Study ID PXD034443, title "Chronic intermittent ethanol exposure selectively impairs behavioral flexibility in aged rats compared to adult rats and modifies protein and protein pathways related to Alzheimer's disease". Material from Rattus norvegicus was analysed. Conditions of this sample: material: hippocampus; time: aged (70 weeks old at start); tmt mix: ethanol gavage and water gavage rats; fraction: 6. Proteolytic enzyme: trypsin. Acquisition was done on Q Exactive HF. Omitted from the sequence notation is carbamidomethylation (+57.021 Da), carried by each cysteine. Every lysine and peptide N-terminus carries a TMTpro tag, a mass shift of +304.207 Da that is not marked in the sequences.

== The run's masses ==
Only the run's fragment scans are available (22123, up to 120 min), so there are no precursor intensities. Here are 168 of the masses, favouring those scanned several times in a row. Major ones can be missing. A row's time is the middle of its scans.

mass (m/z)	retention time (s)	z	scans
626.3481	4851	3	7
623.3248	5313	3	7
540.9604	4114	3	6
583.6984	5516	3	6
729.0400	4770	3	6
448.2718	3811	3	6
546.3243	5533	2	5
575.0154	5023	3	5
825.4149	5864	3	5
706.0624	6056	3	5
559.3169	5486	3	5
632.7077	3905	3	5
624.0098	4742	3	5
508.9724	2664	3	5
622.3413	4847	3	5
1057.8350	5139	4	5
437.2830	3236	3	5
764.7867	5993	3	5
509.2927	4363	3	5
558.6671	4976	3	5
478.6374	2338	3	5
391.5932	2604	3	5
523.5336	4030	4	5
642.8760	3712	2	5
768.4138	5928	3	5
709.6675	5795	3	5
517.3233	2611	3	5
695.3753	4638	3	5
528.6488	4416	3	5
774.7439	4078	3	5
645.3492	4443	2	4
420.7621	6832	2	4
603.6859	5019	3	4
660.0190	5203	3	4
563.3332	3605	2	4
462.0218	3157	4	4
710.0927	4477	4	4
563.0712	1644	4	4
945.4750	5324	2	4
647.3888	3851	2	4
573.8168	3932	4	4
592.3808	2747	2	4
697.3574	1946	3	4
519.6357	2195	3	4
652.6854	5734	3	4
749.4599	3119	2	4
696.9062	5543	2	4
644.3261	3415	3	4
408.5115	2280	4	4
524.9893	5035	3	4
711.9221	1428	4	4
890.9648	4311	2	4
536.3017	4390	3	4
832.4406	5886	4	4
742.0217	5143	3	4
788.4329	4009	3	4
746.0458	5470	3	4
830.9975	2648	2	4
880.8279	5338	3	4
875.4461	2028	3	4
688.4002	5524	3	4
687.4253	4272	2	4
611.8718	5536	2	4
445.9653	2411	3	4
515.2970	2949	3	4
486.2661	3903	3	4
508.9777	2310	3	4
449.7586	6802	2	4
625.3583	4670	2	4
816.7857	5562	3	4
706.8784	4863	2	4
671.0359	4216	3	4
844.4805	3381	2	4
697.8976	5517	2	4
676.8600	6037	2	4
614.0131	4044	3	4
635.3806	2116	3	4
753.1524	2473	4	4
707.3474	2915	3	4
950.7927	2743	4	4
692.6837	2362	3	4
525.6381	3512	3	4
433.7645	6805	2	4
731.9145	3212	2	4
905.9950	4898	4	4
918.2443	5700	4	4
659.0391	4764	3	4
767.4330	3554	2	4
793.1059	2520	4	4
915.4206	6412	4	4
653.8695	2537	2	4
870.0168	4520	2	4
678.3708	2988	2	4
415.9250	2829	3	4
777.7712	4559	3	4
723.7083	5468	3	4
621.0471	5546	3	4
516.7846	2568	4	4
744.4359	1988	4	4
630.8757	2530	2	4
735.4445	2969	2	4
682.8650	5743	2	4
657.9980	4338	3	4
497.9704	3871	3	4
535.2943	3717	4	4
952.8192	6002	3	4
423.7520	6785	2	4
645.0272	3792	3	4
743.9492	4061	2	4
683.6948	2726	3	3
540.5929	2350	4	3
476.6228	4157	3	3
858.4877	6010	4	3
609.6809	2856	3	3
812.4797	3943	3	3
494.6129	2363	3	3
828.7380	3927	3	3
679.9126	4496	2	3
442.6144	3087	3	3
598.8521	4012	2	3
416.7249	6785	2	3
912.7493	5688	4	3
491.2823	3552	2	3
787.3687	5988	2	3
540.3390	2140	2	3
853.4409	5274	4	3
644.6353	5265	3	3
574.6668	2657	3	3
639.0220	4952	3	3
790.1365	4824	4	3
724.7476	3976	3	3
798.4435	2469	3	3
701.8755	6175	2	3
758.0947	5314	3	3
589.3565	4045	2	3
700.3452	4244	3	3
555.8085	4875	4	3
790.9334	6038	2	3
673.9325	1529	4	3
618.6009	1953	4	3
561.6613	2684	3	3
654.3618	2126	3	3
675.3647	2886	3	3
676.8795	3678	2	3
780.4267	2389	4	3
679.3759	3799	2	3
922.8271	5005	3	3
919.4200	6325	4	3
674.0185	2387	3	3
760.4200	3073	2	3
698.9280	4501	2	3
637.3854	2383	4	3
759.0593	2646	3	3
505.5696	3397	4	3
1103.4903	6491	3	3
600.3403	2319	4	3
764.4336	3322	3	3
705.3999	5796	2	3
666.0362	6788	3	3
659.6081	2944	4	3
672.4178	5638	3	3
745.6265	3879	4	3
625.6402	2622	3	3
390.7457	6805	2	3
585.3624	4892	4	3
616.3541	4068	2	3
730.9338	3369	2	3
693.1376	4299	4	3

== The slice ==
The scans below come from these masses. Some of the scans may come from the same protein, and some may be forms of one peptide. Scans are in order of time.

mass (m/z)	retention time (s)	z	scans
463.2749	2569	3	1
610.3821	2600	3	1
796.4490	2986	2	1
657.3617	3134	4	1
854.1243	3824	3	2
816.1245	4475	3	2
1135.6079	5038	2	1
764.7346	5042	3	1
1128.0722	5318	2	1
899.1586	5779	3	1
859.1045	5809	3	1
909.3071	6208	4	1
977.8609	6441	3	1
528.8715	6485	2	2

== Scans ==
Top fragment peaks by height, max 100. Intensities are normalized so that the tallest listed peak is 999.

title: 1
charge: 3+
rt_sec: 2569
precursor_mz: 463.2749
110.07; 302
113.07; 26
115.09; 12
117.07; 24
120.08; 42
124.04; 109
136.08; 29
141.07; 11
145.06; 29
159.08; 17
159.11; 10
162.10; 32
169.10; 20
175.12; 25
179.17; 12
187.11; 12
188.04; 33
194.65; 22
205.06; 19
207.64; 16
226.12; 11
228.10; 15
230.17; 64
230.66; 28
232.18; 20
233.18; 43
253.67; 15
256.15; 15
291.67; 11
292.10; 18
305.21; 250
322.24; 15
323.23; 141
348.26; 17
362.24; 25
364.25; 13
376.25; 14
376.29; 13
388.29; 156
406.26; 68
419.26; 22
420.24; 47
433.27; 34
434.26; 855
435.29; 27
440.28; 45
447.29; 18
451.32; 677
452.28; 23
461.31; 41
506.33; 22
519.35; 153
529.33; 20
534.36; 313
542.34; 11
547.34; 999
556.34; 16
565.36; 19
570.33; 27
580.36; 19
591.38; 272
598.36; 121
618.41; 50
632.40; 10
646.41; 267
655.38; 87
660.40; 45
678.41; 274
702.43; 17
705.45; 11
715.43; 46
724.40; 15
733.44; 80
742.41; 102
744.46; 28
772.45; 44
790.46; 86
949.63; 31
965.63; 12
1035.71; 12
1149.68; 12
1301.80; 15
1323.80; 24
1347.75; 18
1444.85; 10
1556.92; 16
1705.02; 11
Top hit: EIVSGM[Oxidation]K
How sure: 99%
Protein: Rho GDP-dissociation inhibitor 1 (Arhgdia, Q5XI73)
Explained peaks: 117.07 [SG-CO internal], 145.06 [SG internal], 159.11 [VS-CO internal], 169.10 [VS-H2O internal], 187.11 [VS internal], 205.06 [GM[Oxidation] internal], 292.10 [SGM[Oxidation] internal], 305.21 [tag ion], 406.26 [a1], 434.26 [b1], 451.32 [y1], 519.35 [a2], 529.33 [b2-H2O], 534.36 [y2-CH4SO], 547.34 [b2], 591.38 [y3-CH4SO], 598.36 [y2], 618.41 [a3], 646.41 [b3], 655.38 [y3], 678.41 [y4-CH4SO], 705.45 [a4], 715.43 [b4-H2O], 724.40 [y4-H2O], 733.44 [b4], 742.41 [y4], 772.45 [b5-H2O], 790.46 [b5]

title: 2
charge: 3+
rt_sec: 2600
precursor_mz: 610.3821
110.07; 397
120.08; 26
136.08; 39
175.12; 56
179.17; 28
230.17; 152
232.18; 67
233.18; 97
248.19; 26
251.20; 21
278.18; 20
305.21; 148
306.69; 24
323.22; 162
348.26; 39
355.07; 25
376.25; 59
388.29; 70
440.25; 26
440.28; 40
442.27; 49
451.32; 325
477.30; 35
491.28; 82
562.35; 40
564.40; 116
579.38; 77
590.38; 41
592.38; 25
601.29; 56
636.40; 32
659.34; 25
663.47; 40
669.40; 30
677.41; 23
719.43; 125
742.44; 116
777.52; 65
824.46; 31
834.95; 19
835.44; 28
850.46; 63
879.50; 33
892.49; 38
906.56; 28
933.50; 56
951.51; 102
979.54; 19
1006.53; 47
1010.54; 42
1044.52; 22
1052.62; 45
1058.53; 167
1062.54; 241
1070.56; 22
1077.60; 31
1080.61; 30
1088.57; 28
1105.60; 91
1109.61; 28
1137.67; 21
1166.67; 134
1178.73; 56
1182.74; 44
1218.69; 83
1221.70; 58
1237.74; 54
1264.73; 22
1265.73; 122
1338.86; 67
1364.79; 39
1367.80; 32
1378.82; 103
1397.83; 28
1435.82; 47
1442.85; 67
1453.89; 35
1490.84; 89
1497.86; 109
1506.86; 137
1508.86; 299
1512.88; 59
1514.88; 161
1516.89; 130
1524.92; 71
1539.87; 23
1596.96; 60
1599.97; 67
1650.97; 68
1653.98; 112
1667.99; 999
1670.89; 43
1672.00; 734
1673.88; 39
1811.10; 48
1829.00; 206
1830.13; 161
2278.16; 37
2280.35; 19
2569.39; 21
Top hit: ADKENVLK
How sure: 90%
Protein: E3 ubiquitin-protein ligase (Dtx3l, D3Z8X6)
Explained peaks: 305.21 [tag ion], 348.26 [a1], 376.25 [b1], 451.32 [y1], 491.28 [b2], 564.40 [y2], 663.47 [y3], 777.52 [y4], 906.56 [y5], 1052.62 [b4], 1166.67 [b5], 1237.74 [a6], 1265.73 [b6], 1338.86 [y6], 1378.82 [b7], 1453.89 [y7]

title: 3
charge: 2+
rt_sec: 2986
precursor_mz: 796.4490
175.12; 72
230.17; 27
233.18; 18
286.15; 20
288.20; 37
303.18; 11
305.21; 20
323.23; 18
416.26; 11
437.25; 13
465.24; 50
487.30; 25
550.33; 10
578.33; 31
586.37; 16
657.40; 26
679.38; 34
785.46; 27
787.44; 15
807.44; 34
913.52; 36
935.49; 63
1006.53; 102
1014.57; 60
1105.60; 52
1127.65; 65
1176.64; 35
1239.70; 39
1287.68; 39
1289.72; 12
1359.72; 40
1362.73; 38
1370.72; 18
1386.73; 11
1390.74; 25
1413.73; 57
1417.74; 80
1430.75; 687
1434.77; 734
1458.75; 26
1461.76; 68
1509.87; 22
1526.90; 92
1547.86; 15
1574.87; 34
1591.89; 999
Top hit: CLTQQAVALQR
How sure: 99%
Protein: Clustered mitochondria protein homolog (Cluh, A0A0U1RRV5)
Explained peaks: 175.12 [y1], 286.15 [y2-NH3], 303.18 [y2], 305.21 [tag ion], 416.26 [y3], 437.25 [a1], 465.24 [b1], 487.30 [y4], 550.33 [a2], 578.33 [b2], 586.37 [y5], 657.40 [y6], 679.38 [b3], 785.46 [y7], 787.44 [p-H2O(2+)], 807.44 [b4], 913.52 [y8], 935.49 [b5], 1006.53 [b6], 1014.57 [y9], 1105.60 [b7], 1127.65 [y10], 1176.64 [b8], 1289.72 [b9], 1591.89 [p]

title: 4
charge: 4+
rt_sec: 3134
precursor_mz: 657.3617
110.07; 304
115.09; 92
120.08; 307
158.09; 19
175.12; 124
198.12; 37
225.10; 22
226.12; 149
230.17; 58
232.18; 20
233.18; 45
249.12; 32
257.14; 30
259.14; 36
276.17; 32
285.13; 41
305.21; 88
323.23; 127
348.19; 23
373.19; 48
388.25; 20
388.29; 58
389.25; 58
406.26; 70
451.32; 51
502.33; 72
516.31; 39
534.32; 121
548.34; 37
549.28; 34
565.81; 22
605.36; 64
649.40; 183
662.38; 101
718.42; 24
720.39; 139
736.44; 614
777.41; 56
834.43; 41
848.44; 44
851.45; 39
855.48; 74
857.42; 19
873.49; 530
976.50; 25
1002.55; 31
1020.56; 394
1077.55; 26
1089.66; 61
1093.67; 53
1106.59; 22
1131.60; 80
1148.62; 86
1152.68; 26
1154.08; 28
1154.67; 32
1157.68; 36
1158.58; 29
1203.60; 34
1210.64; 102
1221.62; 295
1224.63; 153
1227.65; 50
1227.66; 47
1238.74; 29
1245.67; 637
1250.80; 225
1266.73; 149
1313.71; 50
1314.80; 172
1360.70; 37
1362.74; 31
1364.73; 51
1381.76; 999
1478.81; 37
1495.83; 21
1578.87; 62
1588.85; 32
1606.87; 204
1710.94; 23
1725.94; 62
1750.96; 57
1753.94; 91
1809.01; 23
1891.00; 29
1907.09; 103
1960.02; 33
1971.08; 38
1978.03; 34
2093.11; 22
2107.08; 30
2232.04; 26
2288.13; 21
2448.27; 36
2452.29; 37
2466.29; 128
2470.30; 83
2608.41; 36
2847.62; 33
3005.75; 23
Top hit: TQADNKDPQFHSFIITR
How sure: 99%
Protein: DENN domain containing 5B (Dennd5b, A0A8I5ZYN4)
Explained peaks: 110.07 [immonium H], 120.08 [immonium F], 158.09 [y1-NH3], 175.12 [y1], 198.12 [PQ-CO internal], 225.10 [HS internal], 226.12 [PQ internal], 257.14 [FH-CO internal], 259.14 [y2-NH3], 276.17 [y2], 285.13 [FH internal], 305.21 [tag ion], 348.19 [SFI internal], 373.19 [PQF internal], 389.25 [y3], 406.26 [b1], 502.33 [y4], 516.31 [b2-H2O], 534.32 [b2], 548.34 [KD internal], 565.81 [y9-H2O(2+)], 605.36 [b3], 649.40 [y5], 662.38 [DNK internal], 718.42 [y6-H2O], 720.39 [b4], 736.44 [y6], 777.41 [DNKD internal], 834.43 [b5], 855.48 [y7-H2O], 873.49 [y7], 1002.55 [y8-H2O], 1020.56 [y8], 1131.60 [y9-NH3], 1148.62 [y9], 1227.66 [y10-H2O], 1238.74 [a6], 1245.67 [y10], 1266.73 [b6], 1313.71 [p(2+)], 1360.70 [y11], 1364.73 [b7-NH3], 1381.76 [b7], 1478.81 [b8], 1578.87 [a9], 1588.85 [b9-H2O], 1606.87 [b9], 1725.94 [a10], 1753.94 [b10], 1891.00 [b11], 1960.02 [b12-H2O], 1978.03 [b12], 2093.11 [y15], 2107.08 [b13-H2O]

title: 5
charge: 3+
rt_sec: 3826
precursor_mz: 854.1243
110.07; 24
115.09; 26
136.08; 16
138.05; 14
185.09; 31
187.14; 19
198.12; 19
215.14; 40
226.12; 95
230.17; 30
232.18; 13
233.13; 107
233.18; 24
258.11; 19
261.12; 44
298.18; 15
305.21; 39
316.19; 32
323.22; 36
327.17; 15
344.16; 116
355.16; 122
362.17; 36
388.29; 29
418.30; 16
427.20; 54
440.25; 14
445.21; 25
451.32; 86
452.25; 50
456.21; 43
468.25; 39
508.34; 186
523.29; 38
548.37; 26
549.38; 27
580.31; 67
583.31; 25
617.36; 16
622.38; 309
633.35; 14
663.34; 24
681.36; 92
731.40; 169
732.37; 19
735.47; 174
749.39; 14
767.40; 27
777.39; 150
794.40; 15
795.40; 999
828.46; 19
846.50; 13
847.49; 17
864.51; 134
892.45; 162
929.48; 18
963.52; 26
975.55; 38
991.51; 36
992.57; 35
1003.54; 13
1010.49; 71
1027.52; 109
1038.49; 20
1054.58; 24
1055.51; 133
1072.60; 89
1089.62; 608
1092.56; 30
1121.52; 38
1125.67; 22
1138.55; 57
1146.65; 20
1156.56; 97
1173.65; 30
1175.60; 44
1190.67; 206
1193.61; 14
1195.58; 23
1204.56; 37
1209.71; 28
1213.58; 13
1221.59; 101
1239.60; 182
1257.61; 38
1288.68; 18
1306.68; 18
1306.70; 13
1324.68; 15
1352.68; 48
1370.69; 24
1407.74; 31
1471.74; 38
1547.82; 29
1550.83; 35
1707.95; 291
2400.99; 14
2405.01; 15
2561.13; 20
Top hit: M[Oxidation]AGTNPYTTITPQEINGK
How sure: 99%
Protein: Alpha-actinin-1 (Actn1, Q9Z1P2)
Explained peaks: 136.08 [immonium Y], 187.14 [TI-CO internal], 198.12 [PQ-CO internal], 215.14 [TI internal], 226.12 [PQ internal], 233.13 [PY-CO internal], 258.11 [QE internal], 261.12 [PY internal], 298.18 [TTI-H2O internal], 305.21 [tag ion], 316.19 [TTI internal], 327.17 [TPQ internal], 344.16 [PYT-H2O internal], 355.16 [PQE internal], 362.17 [PYT internal], 440.25 [ITPQ internal], 451.32 [y1], 452.25 [b1], 456.21 [TPQE internal], 468.25 [PQEI internal], 508.34 [y2], 523.29 [b2], 580.31 [b3], 617.36 [b4-CH4SO], 622.38 [y3], 663.34 [b4-H2O], 681.36 [b4], 731.40 [b5-CH4SO], 735.47 [y4], 767.40 [a5], 777.39 [b5-H2O], 795.40 [b5], 828.46 [b6-CH4SO], 846.50 [y5-H2O], 847.49 [y5-NH3], 864.51 [y5], 892.45 [b6], 975.55 [y6-NH3], 991.51 [b7-CH4SO], 992.57 [y6], 1027.52 [a7], 1038.49 [b7-NH3], 1055.51 [b7], 1072.60 [y7-NH3], 1089.62 [y7], 1092.56 [b8-CH4SO], 1138.55 [b8-H2O], 1156.56 [b8], 1173.65 [y8-NH3], 1190.67 [y8], 1193.61 [b9-CH4SO], 1239.60 [b9-H2O], 1257.61 [b9], 1306.70 [b10-CH4SO], 1352.68 [b10-H2O], 1370.69 [b10], 1407.74 [b11-CH4SO], 1471.74 [b11]

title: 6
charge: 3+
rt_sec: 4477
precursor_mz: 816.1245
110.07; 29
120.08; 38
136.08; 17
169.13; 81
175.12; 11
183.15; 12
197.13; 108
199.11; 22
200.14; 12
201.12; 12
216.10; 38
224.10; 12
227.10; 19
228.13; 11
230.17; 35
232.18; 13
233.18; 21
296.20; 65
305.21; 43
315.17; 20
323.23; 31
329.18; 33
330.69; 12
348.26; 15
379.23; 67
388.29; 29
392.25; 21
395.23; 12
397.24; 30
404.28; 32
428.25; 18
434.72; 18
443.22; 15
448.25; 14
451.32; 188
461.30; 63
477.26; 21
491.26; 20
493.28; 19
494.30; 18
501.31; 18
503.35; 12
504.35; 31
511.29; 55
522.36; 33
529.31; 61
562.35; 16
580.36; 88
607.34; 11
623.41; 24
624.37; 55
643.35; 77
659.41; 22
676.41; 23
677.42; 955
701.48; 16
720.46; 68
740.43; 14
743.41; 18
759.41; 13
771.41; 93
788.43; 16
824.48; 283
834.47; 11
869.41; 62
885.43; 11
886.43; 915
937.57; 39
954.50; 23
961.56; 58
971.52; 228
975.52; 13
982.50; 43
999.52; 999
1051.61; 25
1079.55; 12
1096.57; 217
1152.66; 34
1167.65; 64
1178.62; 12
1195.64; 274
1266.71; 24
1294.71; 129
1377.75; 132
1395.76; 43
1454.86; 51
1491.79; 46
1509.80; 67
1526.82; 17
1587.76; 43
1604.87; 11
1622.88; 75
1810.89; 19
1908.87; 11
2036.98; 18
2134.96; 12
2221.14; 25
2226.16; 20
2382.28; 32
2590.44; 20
Top hit: SHNQDIPVVTNLFPEK
How sure: 99%
Protein: Sodium-dependent multivitamin transporter (Slc5a6, O70247)
Explained peaks: 110.07 [immonium H], 120.08 [immonium F], 169.13 [PV-CO internal], 197.13 [PV internal], 199.11 [PE-CO internal], 200.14 [NL-CO internal], 201.12 [VT internal], 216.10 [TN internal], 227.10 [PE internal], 228.13 [NL internal], 296.20 [PVV internal], 305.21 [tag ion], 315.17 [VTN internal], 329.18 [TNL internal], 392.25 [b1], 397.24 [PVVT internal], 428.25 [VTNL internal], 434.72 [b5-H2O(2+)], 451.32 [y1], 491.26 [b6-H2O(2+)], 501.31 [a2], 511.29 [PVVTN internal], 529.31 [b2], 562.35 [y2-H2O], 580.36 [y2], 624.37 [PVVTNL internal], 643.35 [b3], 659.41 [y3-H2O], 677.42 [y3], 743.41 [a4], 771.41 [b4], 824.48 [y4], 869.41 [b5-NH3], 886.43 [b5], 937.57 [y5], 971.52 [a6], 982.50 [b6-NH3], 999.52 [b6], 1051.61 [y6], 1079.55 [b7-NH3], 1096.57 [b7], 1152.66 [y7], 1167.65 [a8], 1178.62 [b8-NH3], 1195.64 [b8], 1266.71 [a9], 1294.71 [b9], 1377.75 [b10-H2O], 1395.76 [b10], 1491.79 [b11-H2O], 1509.80 [b11], 1604.87 [b12-H2O], 1622.88 [b12]

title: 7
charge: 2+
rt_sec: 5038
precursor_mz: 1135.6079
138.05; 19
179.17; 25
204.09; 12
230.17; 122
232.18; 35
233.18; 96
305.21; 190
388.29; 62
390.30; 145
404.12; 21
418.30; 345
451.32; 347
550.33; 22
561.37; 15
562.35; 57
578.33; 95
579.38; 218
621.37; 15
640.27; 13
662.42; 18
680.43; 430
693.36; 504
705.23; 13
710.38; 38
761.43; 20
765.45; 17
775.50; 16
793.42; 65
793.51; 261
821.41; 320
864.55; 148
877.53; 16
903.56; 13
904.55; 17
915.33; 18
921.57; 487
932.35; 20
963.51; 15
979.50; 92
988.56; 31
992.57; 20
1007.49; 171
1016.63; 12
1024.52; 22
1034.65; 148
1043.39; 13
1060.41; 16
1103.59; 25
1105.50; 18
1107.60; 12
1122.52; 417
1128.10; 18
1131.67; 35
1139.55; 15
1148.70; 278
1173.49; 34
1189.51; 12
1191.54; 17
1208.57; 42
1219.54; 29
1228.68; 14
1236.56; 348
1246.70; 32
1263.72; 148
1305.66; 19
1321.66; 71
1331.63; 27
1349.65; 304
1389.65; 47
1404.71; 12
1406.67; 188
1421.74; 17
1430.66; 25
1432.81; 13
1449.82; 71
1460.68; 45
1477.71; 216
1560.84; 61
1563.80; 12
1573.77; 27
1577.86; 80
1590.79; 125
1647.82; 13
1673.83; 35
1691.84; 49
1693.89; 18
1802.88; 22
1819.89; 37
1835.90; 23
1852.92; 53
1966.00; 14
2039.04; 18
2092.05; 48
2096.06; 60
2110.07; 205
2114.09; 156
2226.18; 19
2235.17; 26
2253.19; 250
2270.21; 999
Top hit: ICDQWDNLGALTQK
How sure: 99%
Protein: Alpha-actinin-1 (Actn1, Q9Z1P2)
Explained peaks: 305.21 [tag ion], 390.30 [a1], 404.12 [CDQ internal], 418.30 [b1], 451.32 [y1], 550.33 [a2], 561.37 [y2-H2O], 562.35 [y2-NH3], 578.33 [b2], 579.38 [y2], 662.42 [y3-H2O], 680.43 [y3], 693.36 [b3], 775.50 [y4-H2O], 793.42 [a4], 793.51 [y4], 821.41 [b4], 864.55 [y5], 903.56 [y6-H2O], 904.55 [y6-NH3], 921.57 [y6], 979.50 [a5], 1007.49 [b5], 1016.63 [y7-H2O], 1034.65 [y7], 1105.50 [b6-NH3], 1122.52 [b6], 1131.67 [y8-NH3], 1148.70 [y8], 1208.57 [a7], 1219.54 [b7-NH3], 1236.56 [b7], 1246.70 [y9-NH3], 1263.72 [y9], 1321.66 [a8], 1331.63 [b8-H2O], 1349.65 [b8], 1389.65 [b9-NH3], 1406.67 [b9], 1460.68 [b10-NH3], 1477.71 [b10], 1560.84 [y11-NH3], 1573.77 [b11-NH3], 1577.86 [y11], 1590.79 [b11], 1673.83 [b12-H2O], 1691.84 [b12], 1802.88 [b13-NH3], 1819.89 [b13], 1835.90 [y13-NH3], 1852.92 [y13], 2270.21 [p]

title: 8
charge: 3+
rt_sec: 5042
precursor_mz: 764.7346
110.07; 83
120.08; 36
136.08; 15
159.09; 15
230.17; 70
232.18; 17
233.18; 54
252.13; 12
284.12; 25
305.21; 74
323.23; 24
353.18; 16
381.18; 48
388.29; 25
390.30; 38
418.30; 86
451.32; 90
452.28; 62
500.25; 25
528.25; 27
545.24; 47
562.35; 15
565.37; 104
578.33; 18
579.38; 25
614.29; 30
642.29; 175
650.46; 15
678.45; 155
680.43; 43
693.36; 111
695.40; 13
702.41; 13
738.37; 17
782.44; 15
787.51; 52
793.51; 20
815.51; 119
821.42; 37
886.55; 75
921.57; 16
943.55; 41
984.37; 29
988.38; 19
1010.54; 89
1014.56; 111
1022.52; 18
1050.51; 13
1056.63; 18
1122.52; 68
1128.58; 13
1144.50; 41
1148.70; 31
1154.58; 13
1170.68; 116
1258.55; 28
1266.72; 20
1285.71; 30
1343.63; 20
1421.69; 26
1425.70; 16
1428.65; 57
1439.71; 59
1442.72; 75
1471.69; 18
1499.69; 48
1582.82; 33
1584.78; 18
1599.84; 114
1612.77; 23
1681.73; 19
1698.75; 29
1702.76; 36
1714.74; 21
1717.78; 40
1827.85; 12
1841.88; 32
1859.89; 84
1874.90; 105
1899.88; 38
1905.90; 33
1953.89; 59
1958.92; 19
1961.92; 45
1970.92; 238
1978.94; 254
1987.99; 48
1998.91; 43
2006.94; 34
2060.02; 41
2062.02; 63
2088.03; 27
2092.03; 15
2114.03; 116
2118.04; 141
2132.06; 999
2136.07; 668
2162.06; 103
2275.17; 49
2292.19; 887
Top hit: ICDQWDNLGALTQK and a sodium ion in place of a proton (+21.982 Da), position not fixed by the fragments
How sure: 40%
Alternatives: other [60%]
Protein: Alpha-actinin-1 (Actn1, Q9Z1P2), if the peptide is right
Explained peaks: 159.09 [immonium W], 305.21 [tag ion], 390.30 [a1], 418.30 [b1], 451.32 [y1], 452.28 [y6-H2O(2+)], 562.35 [y2-NH3], 578.33 [b2], 579.38 [y2], 680.43 [y3], 693.36 [b3], 793.51 [y4], 821.42 [b4], 921.57 [y6], 1144.50 [b6], 1148.70 [y8], 1258.55 [b7], 1285.71 [y9], 1428.65 [b9], 1471.69 [a10], 1499.69 [b10], 1582.82 [y11-NH3], 1584.78 [a11], 1599.84 [y11], 1612.77 [b11], 1841.88 [b13], 1874.90 [y13], 2292.19 [p]

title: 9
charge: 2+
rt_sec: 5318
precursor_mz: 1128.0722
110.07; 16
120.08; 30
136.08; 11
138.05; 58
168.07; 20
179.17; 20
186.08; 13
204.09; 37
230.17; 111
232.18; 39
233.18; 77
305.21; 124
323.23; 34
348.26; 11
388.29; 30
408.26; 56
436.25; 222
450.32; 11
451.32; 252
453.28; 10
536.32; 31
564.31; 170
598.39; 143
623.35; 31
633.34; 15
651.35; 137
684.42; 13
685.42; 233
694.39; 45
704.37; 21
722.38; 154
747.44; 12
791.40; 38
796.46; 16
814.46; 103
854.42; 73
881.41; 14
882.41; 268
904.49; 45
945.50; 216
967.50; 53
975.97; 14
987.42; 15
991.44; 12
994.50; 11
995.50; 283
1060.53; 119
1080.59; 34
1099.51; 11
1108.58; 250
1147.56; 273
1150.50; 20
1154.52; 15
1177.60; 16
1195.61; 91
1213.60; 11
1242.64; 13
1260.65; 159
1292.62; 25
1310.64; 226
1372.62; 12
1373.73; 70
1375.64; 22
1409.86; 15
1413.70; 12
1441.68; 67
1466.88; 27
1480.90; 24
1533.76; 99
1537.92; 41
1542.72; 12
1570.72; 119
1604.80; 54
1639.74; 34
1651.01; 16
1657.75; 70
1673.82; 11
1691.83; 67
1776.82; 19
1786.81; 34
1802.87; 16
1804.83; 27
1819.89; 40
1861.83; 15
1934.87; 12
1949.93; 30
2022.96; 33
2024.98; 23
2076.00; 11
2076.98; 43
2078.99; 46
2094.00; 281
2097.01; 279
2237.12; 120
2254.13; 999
Top hit: MQSACLLSDMESFK
How sure: 99%
Protein: Rab3 GTPase-activating protein catalytic subunit (Fragments) (Rab3gap1, P69735)
Explained peaks: 120.08 [immonium F], 305.21 [tag ion], 408.26 [a1], 436.25 [b1], 451.32 [y1], 536.32 [a2], 564.31 [b2], 598.39 [y2], 623.35 [a3], 633.34 [b3-H2O], 651.35 [b3], 685.42 [y3], 694.39 [a4], 704.37 [b4-H2O], 722.38 [b4], 796.46 [y4-H2O], 814.46 [y4], 854.42 [a5], 882.41 [b5], 945.50 [y5], 967.50 [a6], 995.50 [b6], 1060.53 [y6], 1080.59 [a7], 1108.58 [b7], 1147.56 [y7], 1177.60 [b8-H2O], 1195.61 [b8], 1242.64 [y8-H2O], 1260.65 [y8], 1292.62 [b9-H2O], 1310.64 [b9], 1373.73 [y9], 1441.68 [b10], 1533.76 [y10], 1542.72 [a11], 1570.72 [b11], 1604.80 [y11], 1639.74 [b12-H2O], 1657.75 [b12], 1673.82 [y12-H2O], 1691.83 [y12], 1776.82 [a13], 1786.81 [b13-H2O], 1802.87 [y13-NH3], 1804.83 [b13], 1819.89 [y13]

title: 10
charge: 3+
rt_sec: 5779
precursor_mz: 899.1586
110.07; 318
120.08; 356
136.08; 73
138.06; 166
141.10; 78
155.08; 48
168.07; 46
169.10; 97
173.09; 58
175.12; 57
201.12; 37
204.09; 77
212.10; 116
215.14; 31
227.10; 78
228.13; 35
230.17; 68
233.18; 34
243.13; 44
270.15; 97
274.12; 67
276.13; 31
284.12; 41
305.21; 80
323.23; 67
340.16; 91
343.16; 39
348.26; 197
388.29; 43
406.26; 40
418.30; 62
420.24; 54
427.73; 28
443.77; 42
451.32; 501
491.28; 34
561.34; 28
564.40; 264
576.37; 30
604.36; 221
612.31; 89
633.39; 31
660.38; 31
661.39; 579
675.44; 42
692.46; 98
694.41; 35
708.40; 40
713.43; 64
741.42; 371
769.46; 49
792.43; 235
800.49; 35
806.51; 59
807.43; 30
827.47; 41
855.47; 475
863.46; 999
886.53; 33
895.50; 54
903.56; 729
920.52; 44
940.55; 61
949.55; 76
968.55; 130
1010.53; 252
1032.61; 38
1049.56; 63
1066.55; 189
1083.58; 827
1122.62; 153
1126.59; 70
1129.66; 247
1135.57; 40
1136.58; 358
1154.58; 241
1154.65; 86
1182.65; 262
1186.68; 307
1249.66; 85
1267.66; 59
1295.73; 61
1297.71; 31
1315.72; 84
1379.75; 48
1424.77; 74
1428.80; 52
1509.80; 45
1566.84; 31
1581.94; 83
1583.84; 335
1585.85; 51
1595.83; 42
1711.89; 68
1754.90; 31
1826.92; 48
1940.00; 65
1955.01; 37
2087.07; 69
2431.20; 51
Top hit: DAAVMAFGSILEGPEPNQLK
How sure: 99%
Protein: Importin subunit beta-1 (Kpnb1, P52296)
Explained peaks: 120.08 [immonium F], 155.08 [GP internal], 201.12 [SI internal], 212.10 [PN internal], 215.14 [LE-CO internal], 227.10 [PE internal], 243.13 [LE internal], 276.13 [AFG internal], 284.12 [EGP internal], 305.21 [tag ion], 340.16 [PNQ internal], 420.24 [b1], 443.77 [y5-NH3(2+)], 451.32 [y1], 491.28 [b2], 564.40 [y2], 633.39 [a4], 661.39 [b4], 675.44 [y3-NH3], 692.46 [y3], 792.43 [b5], 806.51 [y4], 863.46 [b6], 886.53 [y5-NH3], 903.56 [y5], 1010.53 [b7], 1032.61 [y6], 1126.59 [a9], 1129.66 [y7], 1136.58 [b9-H2O], 1154.58 [b9], 1186.68 [y8], 1249.66 [b10-H2O], 1267.66 [b10], 1297.71 [y9-H2O], 1315.72 [y9], 1428.80 [y10], 1509.80 [b12]

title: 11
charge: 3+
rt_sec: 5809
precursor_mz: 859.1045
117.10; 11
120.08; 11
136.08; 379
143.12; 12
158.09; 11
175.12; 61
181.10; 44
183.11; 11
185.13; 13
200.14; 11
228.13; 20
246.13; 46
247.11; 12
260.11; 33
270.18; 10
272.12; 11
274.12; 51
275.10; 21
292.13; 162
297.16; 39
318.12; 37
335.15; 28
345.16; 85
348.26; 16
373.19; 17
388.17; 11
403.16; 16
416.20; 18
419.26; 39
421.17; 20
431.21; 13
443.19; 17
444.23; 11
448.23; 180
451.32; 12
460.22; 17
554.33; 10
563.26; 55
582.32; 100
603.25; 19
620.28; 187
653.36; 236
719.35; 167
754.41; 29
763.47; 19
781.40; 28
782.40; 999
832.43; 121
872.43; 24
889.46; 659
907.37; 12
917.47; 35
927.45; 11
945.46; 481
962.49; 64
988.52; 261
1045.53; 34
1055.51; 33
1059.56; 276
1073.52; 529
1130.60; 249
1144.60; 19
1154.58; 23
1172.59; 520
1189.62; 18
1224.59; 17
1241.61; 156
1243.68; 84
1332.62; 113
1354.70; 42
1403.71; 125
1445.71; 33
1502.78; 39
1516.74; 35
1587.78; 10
Top hit: NYAEYQVCLAAVGLVGDLCR
How sure: 99%
Protein: a variant or close relative of Importin subunit beta-1 (Kpnb1, P52296)
Explained peaks: 136.08 [immonium Y], 158.09 [y1-NH3], 175.12 [y1], 185.13 [LA internal], 200.14 [QV-CO internal], 228.13 [QV internal], 246.13 [CL-CO internal], 260.11 [VC internal], 270.18 [VGL internal], 272.12 [VGD internal], 274.12 [CL internal], 292.13 [YQ internal], 318.12 [y2-NH3], 335.15 [y2], 345.16 [CLA internal], 373.19 [VCL internal], 388.17 [QVC internal], 403.16 [EYQ-H2O internal], 416.20 [CLAA internal], 419.26 [b1], 421.17 [EYQ internal], 431.21 [y3-NH3], 444.23 [VCLA internal], 448.23 [y3], 554.33 [a2], 563.26 [y4], 582.32 [b2], 603.25 [y5-NH3], 620.28 [y5], 653.36 [b3], 719.35 [y6], 754.41 [a4], 782.40 [b4], 832.43 [y7], 872.43 [y8-NH3], 889.46 [y8], 917.47 [a5], 927.45 [b5-H2O], 945.46 [b5], 988.52 [y9], 1045.53 [a6], 1055.51 [b6-H2O], 1059.56 [y10], 1073.52 [b6], 1130.60 [y11], 1144.60 [a7], 1154.58 [b7-H2O], 1172.59 [b7], 1243.68 [y12], 1332.62 [b8], 1403.71 [y13], 1445.71 [b9], 1502.78 [y14], 1516.74 [b10], 1587.78 [b11]

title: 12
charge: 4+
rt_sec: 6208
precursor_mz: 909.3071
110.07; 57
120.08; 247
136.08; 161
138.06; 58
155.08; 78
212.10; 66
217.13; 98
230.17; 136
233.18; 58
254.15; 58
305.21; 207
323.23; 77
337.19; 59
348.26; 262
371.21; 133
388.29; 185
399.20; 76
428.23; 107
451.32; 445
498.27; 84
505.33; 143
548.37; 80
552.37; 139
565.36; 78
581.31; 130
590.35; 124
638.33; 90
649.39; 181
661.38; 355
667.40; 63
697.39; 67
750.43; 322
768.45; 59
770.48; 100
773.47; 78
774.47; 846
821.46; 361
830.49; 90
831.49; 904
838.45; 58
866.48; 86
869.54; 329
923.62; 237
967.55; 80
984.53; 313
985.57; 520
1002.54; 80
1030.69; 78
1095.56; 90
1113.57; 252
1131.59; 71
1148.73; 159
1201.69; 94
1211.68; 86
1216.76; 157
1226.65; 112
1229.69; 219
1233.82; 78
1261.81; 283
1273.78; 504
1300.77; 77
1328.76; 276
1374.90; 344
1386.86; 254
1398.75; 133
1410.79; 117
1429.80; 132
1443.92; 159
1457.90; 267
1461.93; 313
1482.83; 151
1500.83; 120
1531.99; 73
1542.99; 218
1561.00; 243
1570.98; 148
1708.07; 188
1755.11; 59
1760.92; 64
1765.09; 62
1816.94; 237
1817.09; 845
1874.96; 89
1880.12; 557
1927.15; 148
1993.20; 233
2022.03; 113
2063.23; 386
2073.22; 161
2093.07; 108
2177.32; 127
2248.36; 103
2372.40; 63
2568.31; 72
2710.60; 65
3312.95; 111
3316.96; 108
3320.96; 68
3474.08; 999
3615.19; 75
Top hit: SVKPQILSVFGDIALAIGGEFKK
How sure: 99%
Protein: a variant or close relative of Importin subunit beta-1 (Kpnb1, P52296)
Explained peaks: 120.08 [immonium F], 305.21 [tag ion], 451.32 [y1], 869.54 [y11-NH3(2+)], 923.62 [b3], 1030.69 [y3], 1148.73 [b5], 1216.76 [y5], 1233.82 [a6], 1261.81 [b6], 1273.78 [y6], 1374.90 [b7], 1386.86 [y7], 1443.92 [b8-H2O], 1457.90 [y8], 1461.93 [b8], 1542.99 [b9-H2O], 1561.00 [b9], 1570.98 [y9], 1708.07 [b10], 1755.11 [y11], 1765.09 [b11], 1880.12 [b12], 1927.15 [y13], 1993.20 [b13], 2177.32 [b15], 2248.36 [b16]

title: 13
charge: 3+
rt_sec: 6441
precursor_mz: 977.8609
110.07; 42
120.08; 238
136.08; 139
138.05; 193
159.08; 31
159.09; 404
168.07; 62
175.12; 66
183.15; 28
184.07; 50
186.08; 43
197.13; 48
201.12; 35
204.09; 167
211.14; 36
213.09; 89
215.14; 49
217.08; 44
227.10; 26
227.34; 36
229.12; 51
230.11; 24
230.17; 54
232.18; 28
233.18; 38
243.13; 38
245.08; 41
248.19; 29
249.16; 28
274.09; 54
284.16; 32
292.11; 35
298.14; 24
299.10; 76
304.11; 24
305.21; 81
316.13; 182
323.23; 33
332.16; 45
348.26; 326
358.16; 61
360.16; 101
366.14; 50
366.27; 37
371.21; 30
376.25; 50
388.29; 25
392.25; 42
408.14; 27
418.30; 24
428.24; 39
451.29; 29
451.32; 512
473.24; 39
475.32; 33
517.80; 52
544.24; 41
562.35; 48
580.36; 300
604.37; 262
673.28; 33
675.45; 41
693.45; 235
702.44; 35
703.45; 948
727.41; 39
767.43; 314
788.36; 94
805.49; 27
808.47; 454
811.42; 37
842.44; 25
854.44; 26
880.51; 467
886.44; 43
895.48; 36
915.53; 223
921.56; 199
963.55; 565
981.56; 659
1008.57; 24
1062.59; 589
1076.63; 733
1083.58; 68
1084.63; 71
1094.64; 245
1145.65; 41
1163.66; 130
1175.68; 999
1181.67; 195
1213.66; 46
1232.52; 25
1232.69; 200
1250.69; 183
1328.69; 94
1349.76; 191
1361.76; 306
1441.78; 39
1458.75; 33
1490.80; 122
Top hit: WIVPDFIWEIDEYIDLEK
How sure: 99%
Protein: Dynamin-like GTPase OPA1, mitochondrial (Opa1, Q2TA68)
Explained peaks: 120.08 [immonium F], 136.08 [immonium Y], 159.09 [immonium W], 197.13 [VP internal], 201.12 [ID-CO internal], 213.09 [PD internal], 215.14 [EI-CO internal], 217.08 [DE-CO internal], 229.12 [ID internal], 243.13 [EI internal], 245.08 [DE internal], 305.21 [tag ion], 316.13 [WE internal], 358.16 [EID internal], 360.16 [PDF internal], 408.14 [DEY internal], 451.32 [y1], 473.24 [PDFI internal], 544.24 [WEID internal], 562.35 [y2-H2O], 580.36 [y2], 604.37 [b2], 675.45 [a3], 693.45 [y3], 703.45 [b3], 788.36 [PDFIWE internal], 808.47 [y4], 915.53 [b5], 921.56 [y5], 1062.59 [b6], 1084.63 [y6], 1175.68 [b7], 1213.66 [y7], 1328.69 [y8], 1361.76 [b8], 1441.78 [y9], 1490.80 [b9]

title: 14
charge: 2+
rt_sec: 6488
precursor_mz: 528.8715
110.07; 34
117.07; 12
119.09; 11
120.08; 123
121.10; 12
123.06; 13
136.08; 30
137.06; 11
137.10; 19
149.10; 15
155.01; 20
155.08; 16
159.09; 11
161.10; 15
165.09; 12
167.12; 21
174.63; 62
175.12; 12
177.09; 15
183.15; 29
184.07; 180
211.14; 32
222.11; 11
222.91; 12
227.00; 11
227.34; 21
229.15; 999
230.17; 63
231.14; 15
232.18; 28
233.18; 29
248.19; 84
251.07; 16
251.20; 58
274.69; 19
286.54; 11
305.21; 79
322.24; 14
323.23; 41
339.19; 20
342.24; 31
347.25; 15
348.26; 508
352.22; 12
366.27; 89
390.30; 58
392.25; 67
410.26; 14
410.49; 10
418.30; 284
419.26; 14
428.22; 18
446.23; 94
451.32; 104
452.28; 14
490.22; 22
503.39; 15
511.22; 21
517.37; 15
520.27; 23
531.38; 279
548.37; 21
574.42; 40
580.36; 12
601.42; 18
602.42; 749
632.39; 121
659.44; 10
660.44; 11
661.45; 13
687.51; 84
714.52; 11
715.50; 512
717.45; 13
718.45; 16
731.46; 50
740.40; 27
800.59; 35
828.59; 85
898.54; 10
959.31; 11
Top hit: LLALLPL
How sure: 40%
Alternatives: LLAIIPL [40%]; other [20%]
The I/L forms fit the peaks equally well.
Protein: Sodium-dependent multivitamin transporter (Slc5a6, O70247) (or a close relative)
Explained peaks (top candidate): 211.14 [y2-H2O], 229.15 [y2], 305.21 [tag ion], 342.24 [y3], 390.30 [a1], 418.30 [b1], 503.39 [a2], 531.38 [b2], 574.42 [a3], 602.42 [b3], 687.51 [a4], 715.50 [b4], 800.59 [a5], 828.59 [b5]

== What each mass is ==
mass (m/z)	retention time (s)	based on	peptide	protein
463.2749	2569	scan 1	EIVSGM[Oxidation]K	Arhgdia
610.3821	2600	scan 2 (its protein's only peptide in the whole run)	ADKENVLK	Dtx3l (rests on one peptide)
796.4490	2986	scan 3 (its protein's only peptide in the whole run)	CLTQQAVALQR	Cluh (rests on one peptide)
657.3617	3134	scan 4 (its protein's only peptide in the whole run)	TQADNKDPQFHSFIITR	Dennd5b (rests on one peptide)
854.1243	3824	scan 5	M[Oxidation]AGTNPYTTITPQEINGK	Actn1
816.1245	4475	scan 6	SHNQDIPVVTNLFPEK	Slc5a6
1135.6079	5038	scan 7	ICDQWDNLGALTQK	Actn1
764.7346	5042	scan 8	ICDQWDNLGALTQK with a sodium ion in place of a proton (+21.982 Da); the site is not settled (only a guess)	Actn1, if the peptide is right
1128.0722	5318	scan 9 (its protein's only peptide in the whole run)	MQSACLLSDMESFK	Rab3gap1 (rests on one peptide)
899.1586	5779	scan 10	DAAVMAFGSILEGPEPNQLK	Kpnb1
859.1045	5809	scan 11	NYAEYQVCLAAVGLVGDLCR	a variant or close relative of Kpnb1
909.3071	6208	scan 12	SVKPQILSVFGDIALAIGGEFKK	a variant or close relative of Kpnb1
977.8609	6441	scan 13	WIVPDFIWEIDEYIDLEK	Opa1
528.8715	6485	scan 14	LLALLPL (I or L uncertain)	Slc5a6 (or a close relative)

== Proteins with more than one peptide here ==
- Scans 5 and 7: 2 peptides of Alpha-actinin-1 (Actn1, Q9Z1P2). These scans cover residues 479-492 and 586-603 of its 892 residues. Scan 8 may belong here too.
- Scans 6 and 14: 2 peptides of Sodium-dependent multivitamin transporter (Slc5a6, O70247). These scans cover residues 567-573 and 583-598 of its 634 residues. 1 of the peptides could also come from a close relative.
- Scans 10, 11 and 12: 3 peptides of Importin subunit beta-1 (Kpnb1, P52296) or of its close relatives.